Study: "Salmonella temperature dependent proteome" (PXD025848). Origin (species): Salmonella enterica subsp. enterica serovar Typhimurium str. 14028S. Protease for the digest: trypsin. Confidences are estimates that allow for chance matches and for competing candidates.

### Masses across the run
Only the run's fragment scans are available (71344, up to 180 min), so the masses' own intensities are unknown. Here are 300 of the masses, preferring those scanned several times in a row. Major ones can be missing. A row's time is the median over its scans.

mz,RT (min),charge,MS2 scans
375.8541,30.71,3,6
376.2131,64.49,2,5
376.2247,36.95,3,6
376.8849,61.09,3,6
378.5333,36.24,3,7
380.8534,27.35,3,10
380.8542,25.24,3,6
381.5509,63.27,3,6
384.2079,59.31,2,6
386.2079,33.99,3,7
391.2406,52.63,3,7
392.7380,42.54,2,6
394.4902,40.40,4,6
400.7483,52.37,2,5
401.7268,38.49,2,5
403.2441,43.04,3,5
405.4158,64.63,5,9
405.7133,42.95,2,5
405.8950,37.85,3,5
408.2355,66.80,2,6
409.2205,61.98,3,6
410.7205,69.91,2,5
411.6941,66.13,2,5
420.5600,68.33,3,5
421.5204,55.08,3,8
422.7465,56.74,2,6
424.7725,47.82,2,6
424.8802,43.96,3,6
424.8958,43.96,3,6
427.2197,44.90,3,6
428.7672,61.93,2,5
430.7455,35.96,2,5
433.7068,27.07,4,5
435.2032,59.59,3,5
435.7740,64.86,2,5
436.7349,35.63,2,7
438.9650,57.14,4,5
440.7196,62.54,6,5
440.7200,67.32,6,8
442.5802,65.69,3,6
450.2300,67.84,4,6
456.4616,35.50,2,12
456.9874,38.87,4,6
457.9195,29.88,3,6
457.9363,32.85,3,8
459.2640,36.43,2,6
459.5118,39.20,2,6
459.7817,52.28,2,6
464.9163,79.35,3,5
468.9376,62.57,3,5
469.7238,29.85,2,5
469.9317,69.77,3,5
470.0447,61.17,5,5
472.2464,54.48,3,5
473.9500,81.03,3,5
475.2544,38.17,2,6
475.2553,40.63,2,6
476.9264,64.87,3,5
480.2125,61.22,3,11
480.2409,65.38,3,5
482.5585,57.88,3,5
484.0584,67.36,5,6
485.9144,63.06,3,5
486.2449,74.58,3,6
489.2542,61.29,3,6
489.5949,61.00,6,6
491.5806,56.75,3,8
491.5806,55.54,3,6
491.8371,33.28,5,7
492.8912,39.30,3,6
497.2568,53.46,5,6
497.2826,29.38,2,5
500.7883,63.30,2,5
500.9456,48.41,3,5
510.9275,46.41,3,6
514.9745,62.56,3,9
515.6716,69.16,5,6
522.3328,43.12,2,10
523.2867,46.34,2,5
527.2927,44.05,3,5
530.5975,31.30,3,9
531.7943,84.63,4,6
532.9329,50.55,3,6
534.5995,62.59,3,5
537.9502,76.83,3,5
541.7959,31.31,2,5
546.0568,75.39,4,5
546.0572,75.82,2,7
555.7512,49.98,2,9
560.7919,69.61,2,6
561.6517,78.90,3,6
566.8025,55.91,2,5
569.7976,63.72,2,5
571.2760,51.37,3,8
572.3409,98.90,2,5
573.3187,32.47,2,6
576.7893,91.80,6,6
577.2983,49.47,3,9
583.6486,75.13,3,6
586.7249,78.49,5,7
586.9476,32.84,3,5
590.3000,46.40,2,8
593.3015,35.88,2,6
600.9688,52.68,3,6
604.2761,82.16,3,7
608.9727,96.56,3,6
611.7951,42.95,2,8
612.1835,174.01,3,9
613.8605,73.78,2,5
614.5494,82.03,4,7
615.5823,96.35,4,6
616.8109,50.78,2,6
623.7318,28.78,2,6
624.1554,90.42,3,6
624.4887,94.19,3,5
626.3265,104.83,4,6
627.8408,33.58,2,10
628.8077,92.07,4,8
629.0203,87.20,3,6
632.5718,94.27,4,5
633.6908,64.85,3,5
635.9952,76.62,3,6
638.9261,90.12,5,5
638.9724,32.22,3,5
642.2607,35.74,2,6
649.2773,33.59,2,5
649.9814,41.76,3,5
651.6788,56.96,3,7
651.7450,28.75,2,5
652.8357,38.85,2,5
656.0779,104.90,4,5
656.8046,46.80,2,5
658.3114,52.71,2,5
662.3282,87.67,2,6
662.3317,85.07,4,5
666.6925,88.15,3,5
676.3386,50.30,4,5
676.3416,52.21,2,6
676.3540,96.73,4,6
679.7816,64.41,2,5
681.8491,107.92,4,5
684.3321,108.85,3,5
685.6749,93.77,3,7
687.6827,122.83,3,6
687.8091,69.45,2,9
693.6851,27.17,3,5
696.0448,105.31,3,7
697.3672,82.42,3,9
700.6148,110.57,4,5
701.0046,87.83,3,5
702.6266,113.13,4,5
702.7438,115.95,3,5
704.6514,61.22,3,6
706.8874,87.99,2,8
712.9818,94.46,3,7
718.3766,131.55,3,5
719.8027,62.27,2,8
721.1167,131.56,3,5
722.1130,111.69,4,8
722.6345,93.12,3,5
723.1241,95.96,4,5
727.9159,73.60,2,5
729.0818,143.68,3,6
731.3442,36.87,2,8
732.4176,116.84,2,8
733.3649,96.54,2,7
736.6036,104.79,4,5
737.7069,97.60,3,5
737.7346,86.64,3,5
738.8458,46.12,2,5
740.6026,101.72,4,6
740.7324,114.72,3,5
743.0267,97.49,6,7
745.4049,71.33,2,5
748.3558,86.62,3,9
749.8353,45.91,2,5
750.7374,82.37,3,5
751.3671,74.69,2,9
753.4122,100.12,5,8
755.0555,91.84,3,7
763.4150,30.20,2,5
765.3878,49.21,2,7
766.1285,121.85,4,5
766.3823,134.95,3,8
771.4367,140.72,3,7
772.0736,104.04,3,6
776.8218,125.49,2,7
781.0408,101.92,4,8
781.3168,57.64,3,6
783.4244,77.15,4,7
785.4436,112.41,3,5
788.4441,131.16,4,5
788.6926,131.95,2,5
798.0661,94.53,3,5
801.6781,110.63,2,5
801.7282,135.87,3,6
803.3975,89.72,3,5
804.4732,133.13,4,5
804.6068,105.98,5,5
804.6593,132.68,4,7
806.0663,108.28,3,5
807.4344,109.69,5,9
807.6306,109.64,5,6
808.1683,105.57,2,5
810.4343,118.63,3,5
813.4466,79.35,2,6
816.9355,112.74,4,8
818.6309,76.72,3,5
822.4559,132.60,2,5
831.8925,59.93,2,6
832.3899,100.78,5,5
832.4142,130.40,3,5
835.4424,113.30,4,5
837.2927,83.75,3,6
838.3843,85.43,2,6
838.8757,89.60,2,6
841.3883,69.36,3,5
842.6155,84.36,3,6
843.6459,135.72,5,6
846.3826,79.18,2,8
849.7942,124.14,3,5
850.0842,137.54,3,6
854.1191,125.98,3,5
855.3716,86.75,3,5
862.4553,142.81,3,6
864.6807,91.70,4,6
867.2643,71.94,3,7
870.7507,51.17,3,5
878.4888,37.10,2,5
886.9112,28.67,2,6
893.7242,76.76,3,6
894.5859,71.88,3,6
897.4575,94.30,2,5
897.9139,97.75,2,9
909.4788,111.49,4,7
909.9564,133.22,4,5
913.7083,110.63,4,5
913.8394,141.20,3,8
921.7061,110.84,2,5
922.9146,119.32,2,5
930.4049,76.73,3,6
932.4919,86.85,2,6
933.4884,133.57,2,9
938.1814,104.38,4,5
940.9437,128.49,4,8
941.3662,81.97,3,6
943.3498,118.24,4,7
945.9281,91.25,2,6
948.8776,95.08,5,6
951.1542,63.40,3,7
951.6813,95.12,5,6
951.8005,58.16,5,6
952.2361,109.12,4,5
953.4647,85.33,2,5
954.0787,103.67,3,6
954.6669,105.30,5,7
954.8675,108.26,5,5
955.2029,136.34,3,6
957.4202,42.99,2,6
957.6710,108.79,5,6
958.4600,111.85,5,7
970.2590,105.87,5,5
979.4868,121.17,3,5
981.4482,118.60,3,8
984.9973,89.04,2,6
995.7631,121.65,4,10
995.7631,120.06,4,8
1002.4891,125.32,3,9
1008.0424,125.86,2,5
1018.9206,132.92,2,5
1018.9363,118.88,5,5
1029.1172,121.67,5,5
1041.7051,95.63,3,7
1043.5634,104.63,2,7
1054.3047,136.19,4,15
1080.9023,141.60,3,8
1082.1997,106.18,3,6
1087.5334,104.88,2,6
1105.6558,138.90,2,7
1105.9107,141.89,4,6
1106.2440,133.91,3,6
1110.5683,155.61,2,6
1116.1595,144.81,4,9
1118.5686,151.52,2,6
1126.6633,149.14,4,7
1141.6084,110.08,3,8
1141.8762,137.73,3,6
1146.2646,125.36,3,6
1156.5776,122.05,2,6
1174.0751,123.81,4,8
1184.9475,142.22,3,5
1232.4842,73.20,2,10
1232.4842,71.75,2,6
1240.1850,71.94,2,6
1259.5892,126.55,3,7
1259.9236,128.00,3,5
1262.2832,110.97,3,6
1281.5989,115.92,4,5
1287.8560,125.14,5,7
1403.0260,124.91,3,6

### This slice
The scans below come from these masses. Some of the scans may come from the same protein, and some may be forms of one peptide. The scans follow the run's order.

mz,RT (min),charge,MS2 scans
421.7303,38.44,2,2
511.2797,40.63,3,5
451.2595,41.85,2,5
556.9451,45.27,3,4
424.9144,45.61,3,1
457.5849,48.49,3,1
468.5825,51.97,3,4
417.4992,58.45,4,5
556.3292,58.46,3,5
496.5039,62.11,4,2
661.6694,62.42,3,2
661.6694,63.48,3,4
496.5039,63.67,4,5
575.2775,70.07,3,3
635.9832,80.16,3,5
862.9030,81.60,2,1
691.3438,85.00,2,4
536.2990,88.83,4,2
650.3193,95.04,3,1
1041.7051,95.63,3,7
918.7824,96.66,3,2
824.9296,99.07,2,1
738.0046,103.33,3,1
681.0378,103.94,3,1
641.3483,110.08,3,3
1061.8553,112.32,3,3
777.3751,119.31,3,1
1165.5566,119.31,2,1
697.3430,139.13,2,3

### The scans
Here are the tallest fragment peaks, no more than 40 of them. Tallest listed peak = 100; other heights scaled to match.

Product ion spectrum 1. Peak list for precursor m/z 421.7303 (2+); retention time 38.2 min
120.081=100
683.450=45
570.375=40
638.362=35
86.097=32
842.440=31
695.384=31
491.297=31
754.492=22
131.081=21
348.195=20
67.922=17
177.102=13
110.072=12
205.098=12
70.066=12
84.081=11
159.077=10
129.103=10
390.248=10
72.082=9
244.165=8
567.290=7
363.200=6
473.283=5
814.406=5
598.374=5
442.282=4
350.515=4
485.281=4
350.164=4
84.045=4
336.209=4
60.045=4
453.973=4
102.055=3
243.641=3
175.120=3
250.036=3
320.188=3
Possible identities:
  FGFTSRK 0.70
Fragment matches: {"60.05": "imm(S)", "84.08": "imm(K-NH3)", "120.08": "imm(F)", "129.10": "y1-H2O", "177.10": "a2", "205.10": "b2", "348.20": "y6 2+", "390.25": "y3", "473.28": "y4-H2O", "491.30": "y4", "638.36": "y5", "695.38": "y6"}

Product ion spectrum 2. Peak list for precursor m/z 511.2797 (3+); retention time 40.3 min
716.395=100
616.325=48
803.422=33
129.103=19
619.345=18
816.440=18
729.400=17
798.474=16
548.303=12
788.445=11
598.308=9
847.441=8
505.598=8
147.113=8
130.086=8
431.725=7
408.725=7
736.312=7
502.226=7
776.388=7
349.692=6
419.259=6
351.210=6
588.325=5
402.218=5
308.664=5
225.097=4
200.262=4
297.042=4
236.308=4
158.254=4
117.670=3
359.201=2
Possible identities:
  MRLNTLSPAEGSKK 0.99
Fragment matches: {"129.10": "y1-H2O", "130.09": "y1-NH3", "147.11": "y1", "308.66": "b5 2+", "349.69": "y7-H2O 2+", "402.22": "y8 2+", "408.73": "b7 2+", "419.26": "y4", "505.60": "precursor-NH3 3+", "548.30": "y5", "588.33": "a5", "598.31": "b5-H2O", "616.33": "b5", "619.35": "y6", "716.40": "y7", "729.40": "b6", "788.45": "a7", "803.42": "y8", "816.44": "b7"}

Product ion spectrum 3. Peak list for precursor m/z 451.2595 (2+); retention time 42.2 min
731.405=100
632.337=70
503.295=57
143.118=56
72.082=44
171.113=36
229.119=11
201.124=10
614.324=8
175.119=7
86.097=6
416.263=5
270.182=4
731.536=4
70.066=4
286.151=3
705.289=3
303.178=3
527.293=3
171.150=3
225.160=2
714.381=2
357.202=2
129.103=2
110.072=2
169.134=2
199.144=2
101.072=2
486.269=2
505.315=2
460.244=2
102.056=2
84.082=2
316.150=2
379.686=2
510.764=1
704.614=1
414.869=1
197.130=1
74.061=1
Possible identities:
  AVVESIQR 0.99
Fragment matches: {"72.08": "imm(V)", "86.10": "imm(L/I)", "101.07": "imm(Q)", "102.06": "imm(E)", "143.12": "a2", "171.11": "b2", "171.15": "int(VV-CO)", "175.12": "y1", "199.14": "int(VV)", "201.12": "int(SI)", "229.12": "int(VE)", "270.18": "b3", "286.15": "y2-NH3", "303.18": "y2", "316.15": "int(VES)", "357.20": "y6-H2O 2+", "416.26": "y3", "486.27": "y4-NH3", "503.30": "y4", "614.32": "y5-H2O", "632.34": "y5", "714.38": "y6-NH3", "731.41": "y6"}

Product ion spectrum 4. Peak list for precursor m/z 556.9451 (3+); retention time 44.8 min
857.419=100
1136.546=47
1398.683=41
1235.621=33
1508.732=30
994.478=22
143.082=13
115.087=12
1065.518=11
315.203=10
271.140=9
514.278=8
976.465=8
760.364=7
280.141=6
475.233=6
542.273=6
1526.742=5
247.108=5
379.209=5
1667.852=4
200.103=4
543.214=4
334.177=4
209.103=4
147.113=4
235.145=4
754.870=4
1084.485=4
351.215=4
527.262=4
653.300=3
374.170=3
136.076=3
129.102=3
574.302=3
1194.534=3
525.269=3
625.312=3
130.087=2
Possible identities:
  AAQYVAAHPGEVC(cam)PAK 0.99
Fragment matches: {"115.09": "a2", "129.10": "y1-H2O", "130.09": "y1-NH3", "136.08": "imm(Y)", "143.08": "b2", "147.11": "y1", "200.10": "int(AQ)", "209.10": "int(AH)", "271.14": "b3", "280.14": "int(AAH)", "315.20": "y3", "334.18": "int(YVA)", "379.21": "int(VAAH)", "475.23": "y4", "574.30": "y5", "754.87": "y14-H2O 2+", "760.36": "y7", "857.42": "y8", "976.47": "y9-H2O", "994.48": "y9", "1065.52": "y10", "1136.55": "y11", "1235.62": "y12", "1398.68": "y13", "1508.73": "y14-H2O", "1526.74": "y14"}

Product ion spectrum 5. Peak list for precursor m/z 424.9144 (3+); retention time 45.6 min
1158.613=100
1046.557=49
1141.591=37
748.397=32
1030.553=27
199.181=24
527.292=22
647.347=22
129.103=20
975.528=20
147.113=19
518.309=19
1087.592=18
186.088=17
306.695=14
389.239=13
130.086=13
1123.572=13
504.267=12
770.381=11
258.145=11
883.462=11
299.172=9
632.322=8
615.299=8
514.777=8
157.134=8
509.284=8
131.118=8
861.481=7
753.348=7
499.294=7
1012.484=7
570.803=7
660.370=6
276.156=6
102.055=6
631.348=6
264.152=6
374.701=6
Possible identities:
  IIANLTEGASRK 0.99
Fragment matches: {"102.06": "imm(E)", "129.10": "y1-H2O", "130.09": "y1-NH3", "147.11": "y1", "199.18": "a2", "299.17": "int(IAN)", "374.70": "y7 2+", "514.78": "y10-H2O 2+", "518.31": "y5", "647.35": "y6", "748.40": "y7", "861.48": "y8", "975.53": "y9", "1046.56": "y10"}
Probably co-isolated: LQREIQDIEK (3+), giving y2 276.16, y3 389.24, y4 504.27, b4 527.29, y5 632.32, b7 883.46, y8 1030.55, y9 1158.61

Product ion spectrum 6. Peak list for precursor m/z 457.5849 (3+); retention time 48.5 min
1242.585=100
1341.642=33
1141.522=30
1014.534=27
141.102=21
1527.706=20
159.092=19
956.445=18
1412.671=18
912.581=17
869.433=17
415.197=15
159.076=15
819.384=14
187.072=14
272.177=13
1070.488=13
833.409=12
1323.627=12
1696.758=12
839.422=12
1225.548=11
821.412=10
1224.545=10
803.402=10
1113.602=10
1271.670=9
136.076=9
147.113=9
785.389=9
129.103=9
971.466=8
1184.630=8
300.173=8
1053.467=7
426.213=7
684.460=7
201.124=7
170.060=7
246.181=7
Possible identities:
  VSAVSSSGHSLLAR 0.90
Fragment matches: {"1014.53": "y10", "1113.60": "y11", "1184.63": "y12", "1271.67": "y13"}
Probably co-isolated: LWDAVTANHDKDDQAK (4+), giving y1 147.11, b2 300.17, b3 415.20, y7 819.38, y8 956.45, y9 1070.49, y10 1141.52, y12 1341.64, y13 1412.67, y14 1527.71

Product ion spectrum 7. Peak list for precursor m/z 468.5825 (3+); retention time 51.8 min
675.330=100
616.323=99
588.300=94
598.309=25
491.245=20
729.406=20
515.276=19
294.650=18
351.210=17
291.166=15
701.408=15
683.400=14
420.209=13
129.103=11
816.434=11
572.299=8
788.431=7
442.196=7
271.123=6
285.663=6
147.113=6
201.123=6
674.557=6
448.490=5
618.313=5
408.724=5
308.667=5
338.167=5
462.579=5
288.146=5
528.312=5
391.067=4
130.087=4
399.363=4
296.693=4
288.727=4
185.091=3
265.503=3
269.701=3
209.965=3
Relative to scan 2, the neutral mass is about 128.09 Da lighter. Shared peaks include that scan's b5, b5 2+, b6, b7, b7 2+ and y1. Shifted by that mass: scan 2's y4 to 291.17 (y3 here), y5 to 420.21 (y4 here), y6 to 491.25 (y5 here), y7 to 588.30 (y6 here), y8 to 675.33 (y7 here).
Possible identities:
  MRLNTLSPAEGSK 0.99
Fragment matches: {"129.10": "y1-H2O", "130.09": "y1-NH3", "147.11": "y1", "185.09": "int(SP)", "201.12": "b3 2+", "271.12": "b2-NH3", "288.15": "b2", "291.17": "y3", "294.65": "y6 2+", "308.67": "b5 2+", "338.17": "y7 2+", "408.72": "b7 2+", "420.21": "y4", "442.20": "int(PAEGS)", "462.58": "precursor-H2O 3+", "491.25": "y5", "515.28": "b4", "588.30": "y6", "598.31": "b5-H2O", "616.32": "b5", "675.33": "y7", "701.41": "a6", "729.41": "b6", "816.43": "b7"}

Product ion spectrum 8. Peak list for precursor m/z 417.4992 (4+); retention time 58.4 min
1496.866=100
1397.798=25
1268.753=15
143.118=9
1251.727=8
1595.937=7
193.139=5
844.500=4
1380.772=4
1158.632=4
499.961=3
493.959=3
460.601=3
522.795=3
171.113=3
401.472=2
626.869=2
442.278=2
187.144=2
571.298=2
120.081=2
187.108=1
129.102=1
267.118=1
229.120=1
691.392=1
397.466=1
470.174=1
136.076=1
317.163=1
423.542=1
Relative to scan 3, this peptide measures about 765.46 Da heavier. The peaks in common include scan 3's b2. Shifted by that mass: that scan's y4 to 1268.75 (y11 here), y5 to 1397.80 (y12 here), y6 to 1496.87 (y13 here).
Possible identities:
  AVVESIQRVSRPGLR 0.90
Fragment matches: {"143.12": "a2", "171.11": "b2", "187.11": "int(VS)", "229.12": "int(VE)", "442.28": "y4", "460.60": "b13 3+", "1251.73": "y11-NH3", "1268.75": "y11", "1380.77": "y12-NH3", "1397.80": "y12", "1496.87": "y13", "1595.94": "y14"}

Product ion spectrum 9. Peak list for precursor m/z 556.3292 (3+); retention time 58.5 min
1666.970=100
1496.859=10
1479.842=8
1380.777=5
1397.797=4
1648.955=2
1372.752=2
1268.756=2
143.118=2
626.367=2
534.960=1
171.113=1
Same neutral mass as scan 8, at another charge and at about the same time. The peaks in common include scan 8's b2, y11, y12 and y13.
Possible identities:
  AVVESIQRVSRPGLR 0.60
Fragment matches: {"143.12": "a2", "171.11": "b2", "626.37": "y11-NH3 2+", "1268.76": "y11", "1380.78": "y12-NH3", "1397.80": "y12", "1479.84": "y13-NH3", "1496.86": "y13", "1666.97": "precursor"}

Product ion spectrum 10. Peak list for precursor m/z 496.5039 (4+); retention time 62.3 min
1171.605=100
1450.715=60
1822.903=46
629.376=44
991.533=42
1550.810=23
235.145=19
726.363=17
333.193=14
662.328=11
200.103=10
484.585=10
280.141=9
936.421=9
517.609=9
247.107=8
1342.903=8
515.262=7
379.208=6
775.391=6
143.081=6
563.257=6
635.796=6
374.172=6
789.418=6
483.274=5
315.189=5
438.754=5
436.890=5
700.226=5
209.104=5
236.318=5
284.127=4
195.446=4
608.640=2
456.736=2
Compared with scan 4, this peptide measures about 314.17 Da heavier. The peaks in common include scan 4's b2. Shifted by that mass: scan 4's y3 to 629.38 (y5 here), y4 to 789.42 (y6 here), y8 to 1171.61 (y10 here), y11 to 1450.72 (y13 here).
Possible identities:
  AAQYVAAHPGEVC(cam)PAKWK 0.90
Fragment matches: {"143.08": "b2", "200.10": "int(AQ)", "209.10": "int(AH)", "280.14": "int(AAH)", "315.19": "y5 2+", "333.19": "y2", "379.21": "int(VAAH)", "436.89": "y11 3+", "483.27": "int(PAKW)", "515.26": "b5-H2O", "629.38": "y5", "775.39": "y14 2+", "789.42": "y6", "1171.61": "y10", "1450.72": "y13", "1822.90": "y16-H2O"}

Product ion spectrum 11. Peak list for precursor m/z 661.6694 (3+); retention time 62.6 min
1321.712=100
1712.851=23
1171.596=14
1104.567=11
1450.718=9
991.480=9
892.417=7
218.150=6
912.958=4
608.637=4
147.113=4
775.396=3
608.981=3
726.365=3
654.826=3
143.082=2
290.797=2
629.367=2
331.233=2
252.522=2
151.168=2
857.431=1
The same neutral mass as scan 10, at another charge and at about the same time. Shared peaks include scan 10's b2, y5, y10, y13 and y14 2+.
Possible identities:
  AAQYVAAHPGEVC(cam)PAKWK 0.90
Fragment matches: {"143.08": "b2", "147.11": "y1", "629.37": "y5", "654.83": "y11 2+", "775.40": "y14 2+", "892.42": "b9-NH3", "1171.60": "y10", "1450.72": "y13", "1712.85": "y15"}

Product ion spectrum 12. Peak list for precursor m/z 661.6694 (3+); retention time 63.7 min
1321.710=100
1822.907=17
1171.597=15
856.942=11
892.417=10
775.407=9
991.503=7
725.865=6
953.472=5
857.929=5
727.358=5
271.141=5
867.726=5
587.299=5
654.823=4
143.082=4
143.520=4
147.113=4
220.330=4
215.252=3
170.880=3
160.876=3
Same precursor as scan 11. Recurring here: scan 11's b2, y1, y10, y11 2+ and y14 2+.
Possible identities:
  AAQYVAAHPGEVC(cam)PAKWK 0.90
Fragment matches: {"143.08": "b2", "147.11": "y1", "271.14": "b3", "654.82": "y11 2+", "725.87": "y13 2+", "775.41": "y14 2+", "856.94": "y15 2+", "892.42": "b9-NH3", "1171.60": "y10", "1822.91": "y16-H2O"}

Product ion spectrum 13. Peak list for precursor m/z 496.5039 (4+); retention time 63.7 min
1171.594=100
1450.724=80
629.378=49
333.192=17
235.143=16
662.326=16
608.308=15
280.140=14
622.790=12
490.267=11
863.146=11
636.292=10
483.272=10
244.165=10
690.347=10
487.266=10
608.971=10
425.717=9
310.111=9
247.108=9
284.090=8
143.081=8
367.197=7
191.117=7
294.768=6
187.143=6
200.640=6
The same precursor as scan 10. Recurring here: scan 10's b2, y2, y5, y10 and y13.
Possible identities:
  AAQYVAAHPGEVC(cam)PAKWK 0.90
Fragment matches: {"143.08": "b2", "280.14": "int(AAH)", "333.19": "y2", "483.27": "int(PAKW)", "629.38": "y5", "690.35": "y12 2+", "1171.59": "y10", "1450.72": "y13"}

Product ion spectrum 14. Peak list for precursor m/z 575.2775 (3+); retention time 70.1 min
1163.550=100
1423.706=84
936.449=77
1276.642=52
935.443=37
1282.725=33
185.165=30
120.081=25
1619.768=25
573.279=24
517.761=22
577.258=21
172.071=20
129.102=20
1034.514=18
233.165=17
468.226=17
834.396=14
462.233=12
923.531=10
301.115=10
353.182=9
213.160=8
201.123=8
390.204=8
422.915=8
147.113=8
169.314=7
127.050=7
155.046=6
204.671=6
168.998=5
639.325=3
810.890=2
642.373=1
Possible identities:
  NGEFIEVTEKDTEGR 0.99
Fragment matches: {"120.08": "imm(F)", "155.05": "b2-NH3", "172.07": "b2", "201.12": "int(VT)", "301.12": "b3", "353.18": "y6 2+", "390.20": "int(EFI)", "462.23": "y4", "468.23": "y8 2+", "517.76": "y9 2+", "573.28": "y10-H2O 2+", "577.26": "y5", "834.40": "y7", "935.44": "y8", "1034.51": "y9", "1163.55": "y10", "1276.64": "y11", "1423.71": "y12"}

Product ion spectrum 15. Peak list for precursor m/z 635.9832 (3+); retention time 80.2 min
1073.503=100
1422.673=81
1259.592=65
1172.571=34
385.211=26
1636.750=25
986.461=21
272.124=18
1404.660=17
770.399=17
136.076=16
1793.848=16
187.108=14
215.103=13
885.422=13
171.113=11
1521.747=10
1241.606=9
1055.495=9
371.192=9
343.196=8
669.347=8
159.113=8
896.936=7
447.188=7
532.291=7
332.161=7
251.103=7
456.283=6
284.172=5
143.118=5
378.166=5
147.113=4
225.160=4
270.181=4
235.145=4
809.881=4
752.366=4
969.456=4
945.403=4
Possible identities:
  LGVDVYSVSTDTHFTHK 0.99
Fragment matches: {"136.08": "imm(Y)", "143.12": "a2", "147.11": "y1", "159.11": "int(SV-CO)", "171.11": "b2", "187.11": "int(SV)", "215.10": "int(VD)", "251.10": "int(YS)", "270.18": "b3", "272.12": "int(GVD)", "284.17": "y2", "371.19": "int(GVDV)", "378.17": "int(DVY)", "385.21": "b4", "532.29": "y4", "669.35": "y5", "752.37": "b14-H2O 2+", "770.40": "y6", "809.88": "y14-H2O 2+", "885.42": "y7", "896.94": "y16 2+", "969.46": "y8-NH3", "986.46": "y8", "1055.50": "y9-H2O", "1073.50": "y9", "1172.57": "y10", "1241.61": "y11-H2O", "1259.59": "y11", "1404.66": "y12-H2O", "1422.67": "y12", "1521.75": "b14", "1636.75": "y14"}

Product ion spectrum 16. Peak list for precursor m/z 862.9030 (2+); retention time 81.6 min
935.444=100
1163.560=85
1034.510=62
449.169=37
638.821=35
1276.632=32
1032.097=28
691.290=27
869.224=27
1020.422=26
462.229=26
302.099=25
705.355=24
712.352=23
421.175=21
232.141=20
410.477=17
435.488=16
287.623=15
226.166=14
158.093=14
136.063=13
Relative to scan 14, the neutral mass is about 0.98 Da heavier. Recurring here: that scan's y4, y8, y9, y10 and y11. Moved by the same mass: that scan's b3 to 302.10.
Possible identities:
  N(deam)GEFIEVTEKDTEGR 0.98
Fragment matches: {"158.09": "y1-NH3", "232.14": "y2", "302.10": "b3", "421.18": "a4", "449.17": "b4", "462.23": "y4", "638.82": "y11 2+", "691.29": "b6", "705.36": "y6", "712.35": "y12 2+", "935.44": "y8", "1034.51": "y9", "1163.56": "y10", "1276.63": "y11"}

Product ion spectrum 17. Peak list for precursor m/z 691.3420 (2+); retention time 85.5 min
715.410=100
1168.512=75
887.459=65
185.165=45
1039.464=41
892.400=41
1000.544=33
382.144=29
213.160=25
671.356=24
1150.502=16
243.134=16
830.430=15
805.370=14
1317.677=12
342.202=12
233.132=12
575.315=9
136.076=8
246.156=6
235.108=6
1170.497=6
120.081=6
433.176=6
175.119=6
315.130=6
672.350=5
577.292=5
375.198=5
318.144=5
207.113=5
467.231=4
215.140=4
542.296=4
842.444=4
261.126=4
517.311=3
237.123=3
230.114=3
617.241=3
Possible identities:
  YAM(ox)IGDPTGALTR 0.95
Fragment matches: {"136.08": "imm(Y)", "175.12": "y1", "207.11": "a2", "230.11": "int(TGA)", "235.11": "b2", "318.14": "b3-CH4SO", "382.14": "b3", "433.18": "int(M(ox)IGD)", "517.31": "y5", "715.41": "y7", "830.43": "y8", "887.46": "y9", "1000.54": "y10"}
Probably co-isolated: VIEFSDDSIEAR (2+), giving b2 213.16, y2 246.16, b3 342.20, y3 375.20, y5 575.32, y7 805.37, y8 892.40, y9 1039.46, y10 1168.51

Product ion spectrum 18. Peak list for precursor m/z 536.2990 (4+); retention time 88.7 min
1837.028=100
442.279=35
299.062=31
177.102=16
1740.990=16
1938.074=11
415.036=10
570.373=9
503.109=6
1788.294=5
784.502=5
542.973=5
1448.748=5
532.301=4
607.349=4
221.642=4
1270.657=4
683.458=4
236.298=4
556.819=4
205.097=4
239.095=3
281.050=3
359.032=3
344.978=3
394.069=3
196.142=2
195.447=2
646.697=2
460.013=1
Possible identities:
  GFTPLFRPDTPETLKPAVR 0.65
  GFTPLFRPDTPETIKPAVR 0.25
Fragment matches (top candidate): {"177.10": "a2", "205.10": "b2", "221.64": "y4 2+", "442.28": "y4", "460.01": "y16 4+", "542.97": "y14 3+", "570.37": "y5", "646.70": "y17 3+", "683.46": "y6", "784.50": "y7", "1837.03": "y16", "1938.07": "y17"}

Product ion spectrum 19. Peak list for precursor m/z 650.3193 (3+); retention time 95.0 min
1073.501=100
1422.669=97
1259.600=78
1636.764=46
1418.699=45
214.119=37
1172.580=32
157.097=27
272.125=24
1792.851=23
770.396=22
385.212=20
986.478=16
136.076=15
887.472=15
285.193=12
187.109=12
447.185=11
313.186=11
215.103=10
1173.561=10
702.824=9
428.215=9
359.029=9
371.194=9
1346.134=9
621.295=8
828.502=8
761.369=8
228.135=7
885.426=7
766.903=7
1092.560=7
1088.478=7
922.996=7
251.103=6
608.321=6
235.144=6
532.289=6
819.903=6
Against scan 15, the neutral mass is about 43.01 Da heavier. Recurring here: scan 15's y6, y7, y8, y9, y10, y11, y12 and y14. Shifted by that mass: scan 15's b2 to 214.12, b3 to 313.19, b4 to 428.22.
Possible identities:
  (carb)-LGVDVYSVSTDTHFTHK 0.80
Fragment matches: {"136.08": "imm(Y)", "157.10": "b1", "187.11": "int(SV)", "214.12": "b2", "215.10": "int(VD)", "251.10": "int(YS)", "272.13": "int(GVD)", "285.19": "a3", "313.19": "b3", "371.19": "int(GVDV)", "428.22": "b4", "532.29": "y4", "621.30": "y11-H2O 2+", "761.37": "y13 2+", "770.40": "y6", "885.43": "y7", "986.48": "y8", "1073.50": "y9", "1172.58": "y10", "1259.60": "y11", "1422.67": "y12", "1636.76": "y14", "1792.85": "y16"}

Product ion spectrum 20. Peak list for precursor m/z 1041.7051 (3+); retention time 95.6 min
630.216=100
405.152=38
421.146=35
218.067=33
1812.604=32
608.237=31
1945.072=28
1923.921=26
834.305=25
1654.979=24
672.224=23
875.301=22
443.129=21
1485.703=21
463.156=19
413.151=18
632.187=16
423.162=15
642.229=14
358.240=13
Possible identities: unassigned

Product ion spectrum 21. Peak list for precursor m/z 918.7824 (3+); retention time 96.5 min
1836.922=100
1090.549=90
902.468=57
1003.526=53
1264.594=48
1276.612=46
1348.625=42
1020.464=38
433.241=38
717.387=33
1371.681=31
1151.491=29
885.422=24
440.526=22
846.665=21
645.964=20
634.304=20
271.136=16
Possible identities:
  LDEEAPHEVMLTIDASTGQNAVSQAK 0.90
Fragment matches: {"433.24": "y4", "717.39": "y7", "902.47": "y9", "1003.53": "y10", "1020.46": "b9", "1090.55": "y11", "1264.59": "b11", "1276.61": "y13", "1371.68": "y14-H2O"}

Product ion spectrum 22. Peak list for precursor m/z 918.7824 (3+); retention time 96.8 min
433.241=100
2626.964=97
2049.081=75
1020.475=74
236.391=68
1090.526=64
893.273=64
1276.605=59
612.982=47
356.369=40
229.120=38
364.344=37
The same precursor as scan 21 and at about the same time. Recurring here: that scan's b9, y4 and y13.
Possible identities:
  LDEEAPHEVMLTIDASTGQNAVSQAK 0.60
Fragment matches: {"229.12": "b2", "433.24": "y4", "1020.48": "b9", "1090.53": "y21-NH3 2+", "1276.61": "y13"}

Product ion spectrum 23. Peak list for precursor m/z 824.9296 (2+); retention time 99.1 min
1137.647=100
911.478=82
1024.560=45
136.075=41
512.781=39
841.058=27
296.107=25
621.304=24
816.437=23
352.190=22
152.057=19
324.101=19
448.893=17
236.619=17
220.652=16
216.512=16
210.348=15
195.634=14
Possible identities:
  AARQAGLGGEIIC(cam)YVA 0.90
Fragment matches: {"136.08": "imm(Y)", "296.11": "int(C(cam)Y-CO)", "324.10": "int(C(cam)Y)", "352.19": "y3", "512.78": "b11 2+", "911.48": "b10", "1024.56": "b11", "1137.65": "b12"}

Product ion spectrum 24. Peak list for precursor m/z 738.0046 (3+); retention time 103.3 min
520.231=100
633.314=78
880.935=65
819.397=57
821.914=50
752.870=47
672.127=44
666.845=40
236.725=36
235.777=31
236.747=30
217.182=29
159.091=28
Possible identities:
  LQYVDESLSDDQWIC(cam)GQR 0.60
Fragment matches: {"159.09": "imm(W)", "520.23": "y4", "633.31": "y5", "819.40": "y6"}

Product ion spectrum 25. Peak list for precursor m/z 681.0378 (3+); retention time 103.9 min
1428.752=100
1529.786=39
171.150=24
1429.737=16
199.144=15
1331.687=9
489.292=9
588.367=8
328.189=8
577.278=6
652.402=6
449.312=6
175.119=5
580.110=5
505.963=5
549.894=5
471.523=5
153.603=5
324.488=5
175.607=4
Possible identities:
  VVEALTPDEADTVLVKWR 0.90
Fragment matches: {"171.15": "a2", "175.12": "y1", "199.14": "b2", "328.19": "b3", "489.29": "y3", "588.37": "y4", "1331.69": "y11", "1428.75": "y12", "1529.79": "y13"}

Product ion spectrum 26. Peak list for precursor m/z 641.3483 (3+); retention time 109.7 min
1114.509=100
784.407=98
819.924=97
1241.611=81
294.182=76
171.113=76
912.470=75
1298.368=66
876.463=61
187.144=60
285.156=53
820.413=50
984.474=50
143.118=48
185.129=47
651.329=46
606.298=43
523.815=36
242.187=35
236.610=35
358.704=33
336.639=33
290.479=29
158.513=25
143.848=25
Possible identities:
  VAIANVLKEEGFIEDFK 0.90
Fragment matches: {"143.12": "a2", "171.11": "b2", "185.13": "int(AI)", "242.19": "int(LK)", "285.16": "int(ANV)", "294.18": "y2", "651.33": "y5", "784.41": "y13 2+", "819.92": "y14 2+", "876.46": "y15 2+", "984.47": "y8", "1241.61": "y10"}

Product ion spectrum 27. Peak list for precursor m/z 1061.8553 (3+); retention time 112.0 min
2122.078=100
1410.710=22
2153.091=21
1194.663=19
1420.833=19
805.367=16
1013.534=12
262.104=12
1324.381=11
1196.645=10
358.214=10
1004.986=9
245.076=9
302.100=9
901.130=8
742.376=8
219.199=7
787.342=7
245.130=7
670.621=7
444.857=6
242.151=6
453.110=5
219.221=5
Possible identities:
  LQQAEQRVQILLSDNEEASPEPFIADNE 0.60
Fragment matches: {"242.15": "b2", "245.08": "y2-NH3", "262.10": "y2", "358.21": "int(PFI)", "1194.66": "b10", "1420.83": "b12", "2153.09": "b19"}

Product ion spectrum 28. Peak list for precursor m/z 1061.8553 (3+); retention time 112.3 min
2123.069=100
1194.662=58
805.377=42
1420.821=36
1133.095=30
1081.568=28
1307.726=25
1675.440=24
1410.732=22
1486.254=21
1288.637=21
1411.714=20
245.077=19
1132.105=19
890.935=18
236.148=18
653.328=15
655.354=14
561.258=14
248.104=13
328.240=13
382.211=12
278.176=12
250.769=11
Possible identities:
  LQQAEQRVQILLSDNEEASPEPFIADNE 0.60
Fragment matches: {"245.08": "y2-NH3", "561.26": "y5", "805.38": "y7", "1081.57": "b9", "1194.66": "b10", "1307.73": "b11", "1420.82": "b12"}

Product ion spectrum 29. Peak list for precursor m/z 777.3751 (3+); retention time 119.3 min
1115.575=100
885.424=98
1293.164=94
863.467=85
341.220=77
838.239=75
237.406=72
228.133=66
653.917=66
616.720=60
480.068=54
Possible identities:
  VQILLSDNEEASPEPFIADNE 0.60
Fragment matches: {"228.13": "b2", "341.22": "b3"}

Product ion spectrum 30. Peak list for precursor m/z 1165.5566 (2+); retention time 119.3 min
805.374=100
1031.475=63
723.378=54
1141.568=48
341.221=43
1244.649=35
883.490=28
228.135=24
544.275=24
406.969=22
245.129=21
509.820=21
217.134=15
Possible identities:
  VQILLSDNEEASPEPFIADNE 0.90
Fragment matches: {"217.13": "int(PF-CO)", "228.14": "b2", "245.13": "int(PF)", "341.22": "b3", "544.28": "int(PFIAD)", "805.37": "y7", "883.49": "b8", "1031.48": "y9", "1141.57": "b10"}

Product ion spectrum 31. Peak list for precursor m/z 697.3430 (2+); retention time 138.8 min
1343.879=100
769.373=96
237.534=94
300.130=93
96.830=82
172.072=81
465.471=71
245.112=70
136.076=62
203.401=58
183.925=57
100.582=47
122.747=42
Possible identities: not identified

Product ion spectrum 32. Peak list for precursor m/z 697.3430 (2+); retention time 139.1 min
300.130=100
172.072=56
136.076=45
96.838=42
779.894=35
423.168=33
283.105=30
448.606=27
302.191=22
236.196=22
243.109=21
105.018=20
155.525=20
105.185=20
Possible identities: no confident match

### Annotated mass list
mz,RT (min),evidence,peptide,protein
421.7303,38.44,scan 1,FGFTSRK (uncertain),"rplO, if the peptide is right"
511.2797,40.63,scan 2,MRLNTLSPAEGSKK,rplO
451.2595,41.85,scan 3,AVVESIQR,rpsH
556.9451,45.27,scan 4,AAQYVAAHPGEVC(cam)PAK,ahpC
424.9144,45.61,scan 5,IIANLTEGASRK,ftsY
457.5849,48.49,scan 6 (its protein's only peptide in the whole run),VSAVSSSGHSLLAR,yjeE (rests on one peptide)
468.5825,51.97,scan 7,MRLNTLSPAEGSK,rplO
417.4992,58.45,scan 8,AVVESIQRVSRPGLR,rpsH
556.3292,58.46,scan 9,AVVESIQRVSRPGLR (uncertain),"rpsH, if the peptide is right"
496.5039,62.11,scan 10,AAQYVAAHPGEVC(cam)PAKWK,ahpC
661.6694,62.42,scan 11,AAQYVAAHPGEVC(cam)PAKWK,ahpC
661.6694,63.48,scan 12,AAQYVAAHPGEVC(cam)PAKWK,ahpC
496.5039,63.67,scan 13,AAQYVAAHPGEVC(cam)PAKWK,ahpC
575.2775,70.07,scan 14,NGEFIEVTEKDTEGR,ahpC
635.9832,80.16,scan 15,LGVDVYSVSTDTHFTHK,ahpC
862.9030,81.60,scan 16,N(deam)GEFIEVTEKDTEGR,ahpC
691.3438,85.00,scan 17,YAM(ox)IGDPTGALTR,ahpC
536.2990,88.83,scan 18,GFTPLFRPDTPETLKPAVR (I or L uncertain),gst
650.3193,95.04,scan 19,(carb)-LGVDVYSVSTDTHFTHK (uncertain),"ahpC, if the peptide is right"
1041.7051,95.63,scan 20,unknown,-
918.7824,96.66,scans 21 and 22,LDEEAPHEVMLTIDASTGQNAVSQAK,ftsY
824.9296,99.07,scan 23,AARQAGLGGEIIC(cam)YVA,rpsH
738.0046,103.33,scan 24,LQYVDESLSDDQWIC(cam)GQR (uncertain),"gst, if the peptide is right"
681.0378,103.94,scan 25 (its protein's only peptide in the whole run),VVEALTPDEADTVLVKWR,entB (rests on one peptide)
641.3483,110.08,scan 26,VAIANVLKEEGFIEDFK,rpsH
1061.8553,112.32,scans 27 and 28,LQQAEQRVQILLSDNEEASPEPFIADNE (uncertain),"xseB, if the peptide is right"
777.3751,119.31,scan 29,VQILLSDNEEASPEPFIADNE (uncertain),"xseB, if the peptide is right"
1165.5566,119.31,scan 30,VQILLSDNEEASPEPFIADNE,xseB
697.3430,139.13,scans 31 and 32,unknown,-

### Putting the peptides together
- Scans 2 and 7: 2 peptides of Large ribosomal subunit protein uL15 (rplO, P66073). These scans cover residues 1-14 of its 144 residues. Scan 1 may belong here too.
- Scans 3, 8, 23 and 26: 4 peptides of Small ribosomal subunit protein uS8 (rpsH, P0A7X0). These scans cover residues 34-50, 70-84 and 115-130 of its 130 residues. Scan 9 may belong here too.
- Scans 4, 10, 11, 12, 13, 14, 15, 16 and 17: 5 peptides of Alkyl hydroperoxide reductase C (ahpC, P0A251). These scans cover residues 18-32, 64-80, 94-106 and 154-171 of its 187 residues. Scan 19 may belong here too.
- Scans 5 and 21: 2 peptides of Signal recognition particle receptor FtsY (ftsY, A0A0F6B839). These scans cover residues 242-253 and 401-426 of its 491 residues. Scan 22 may belong here too.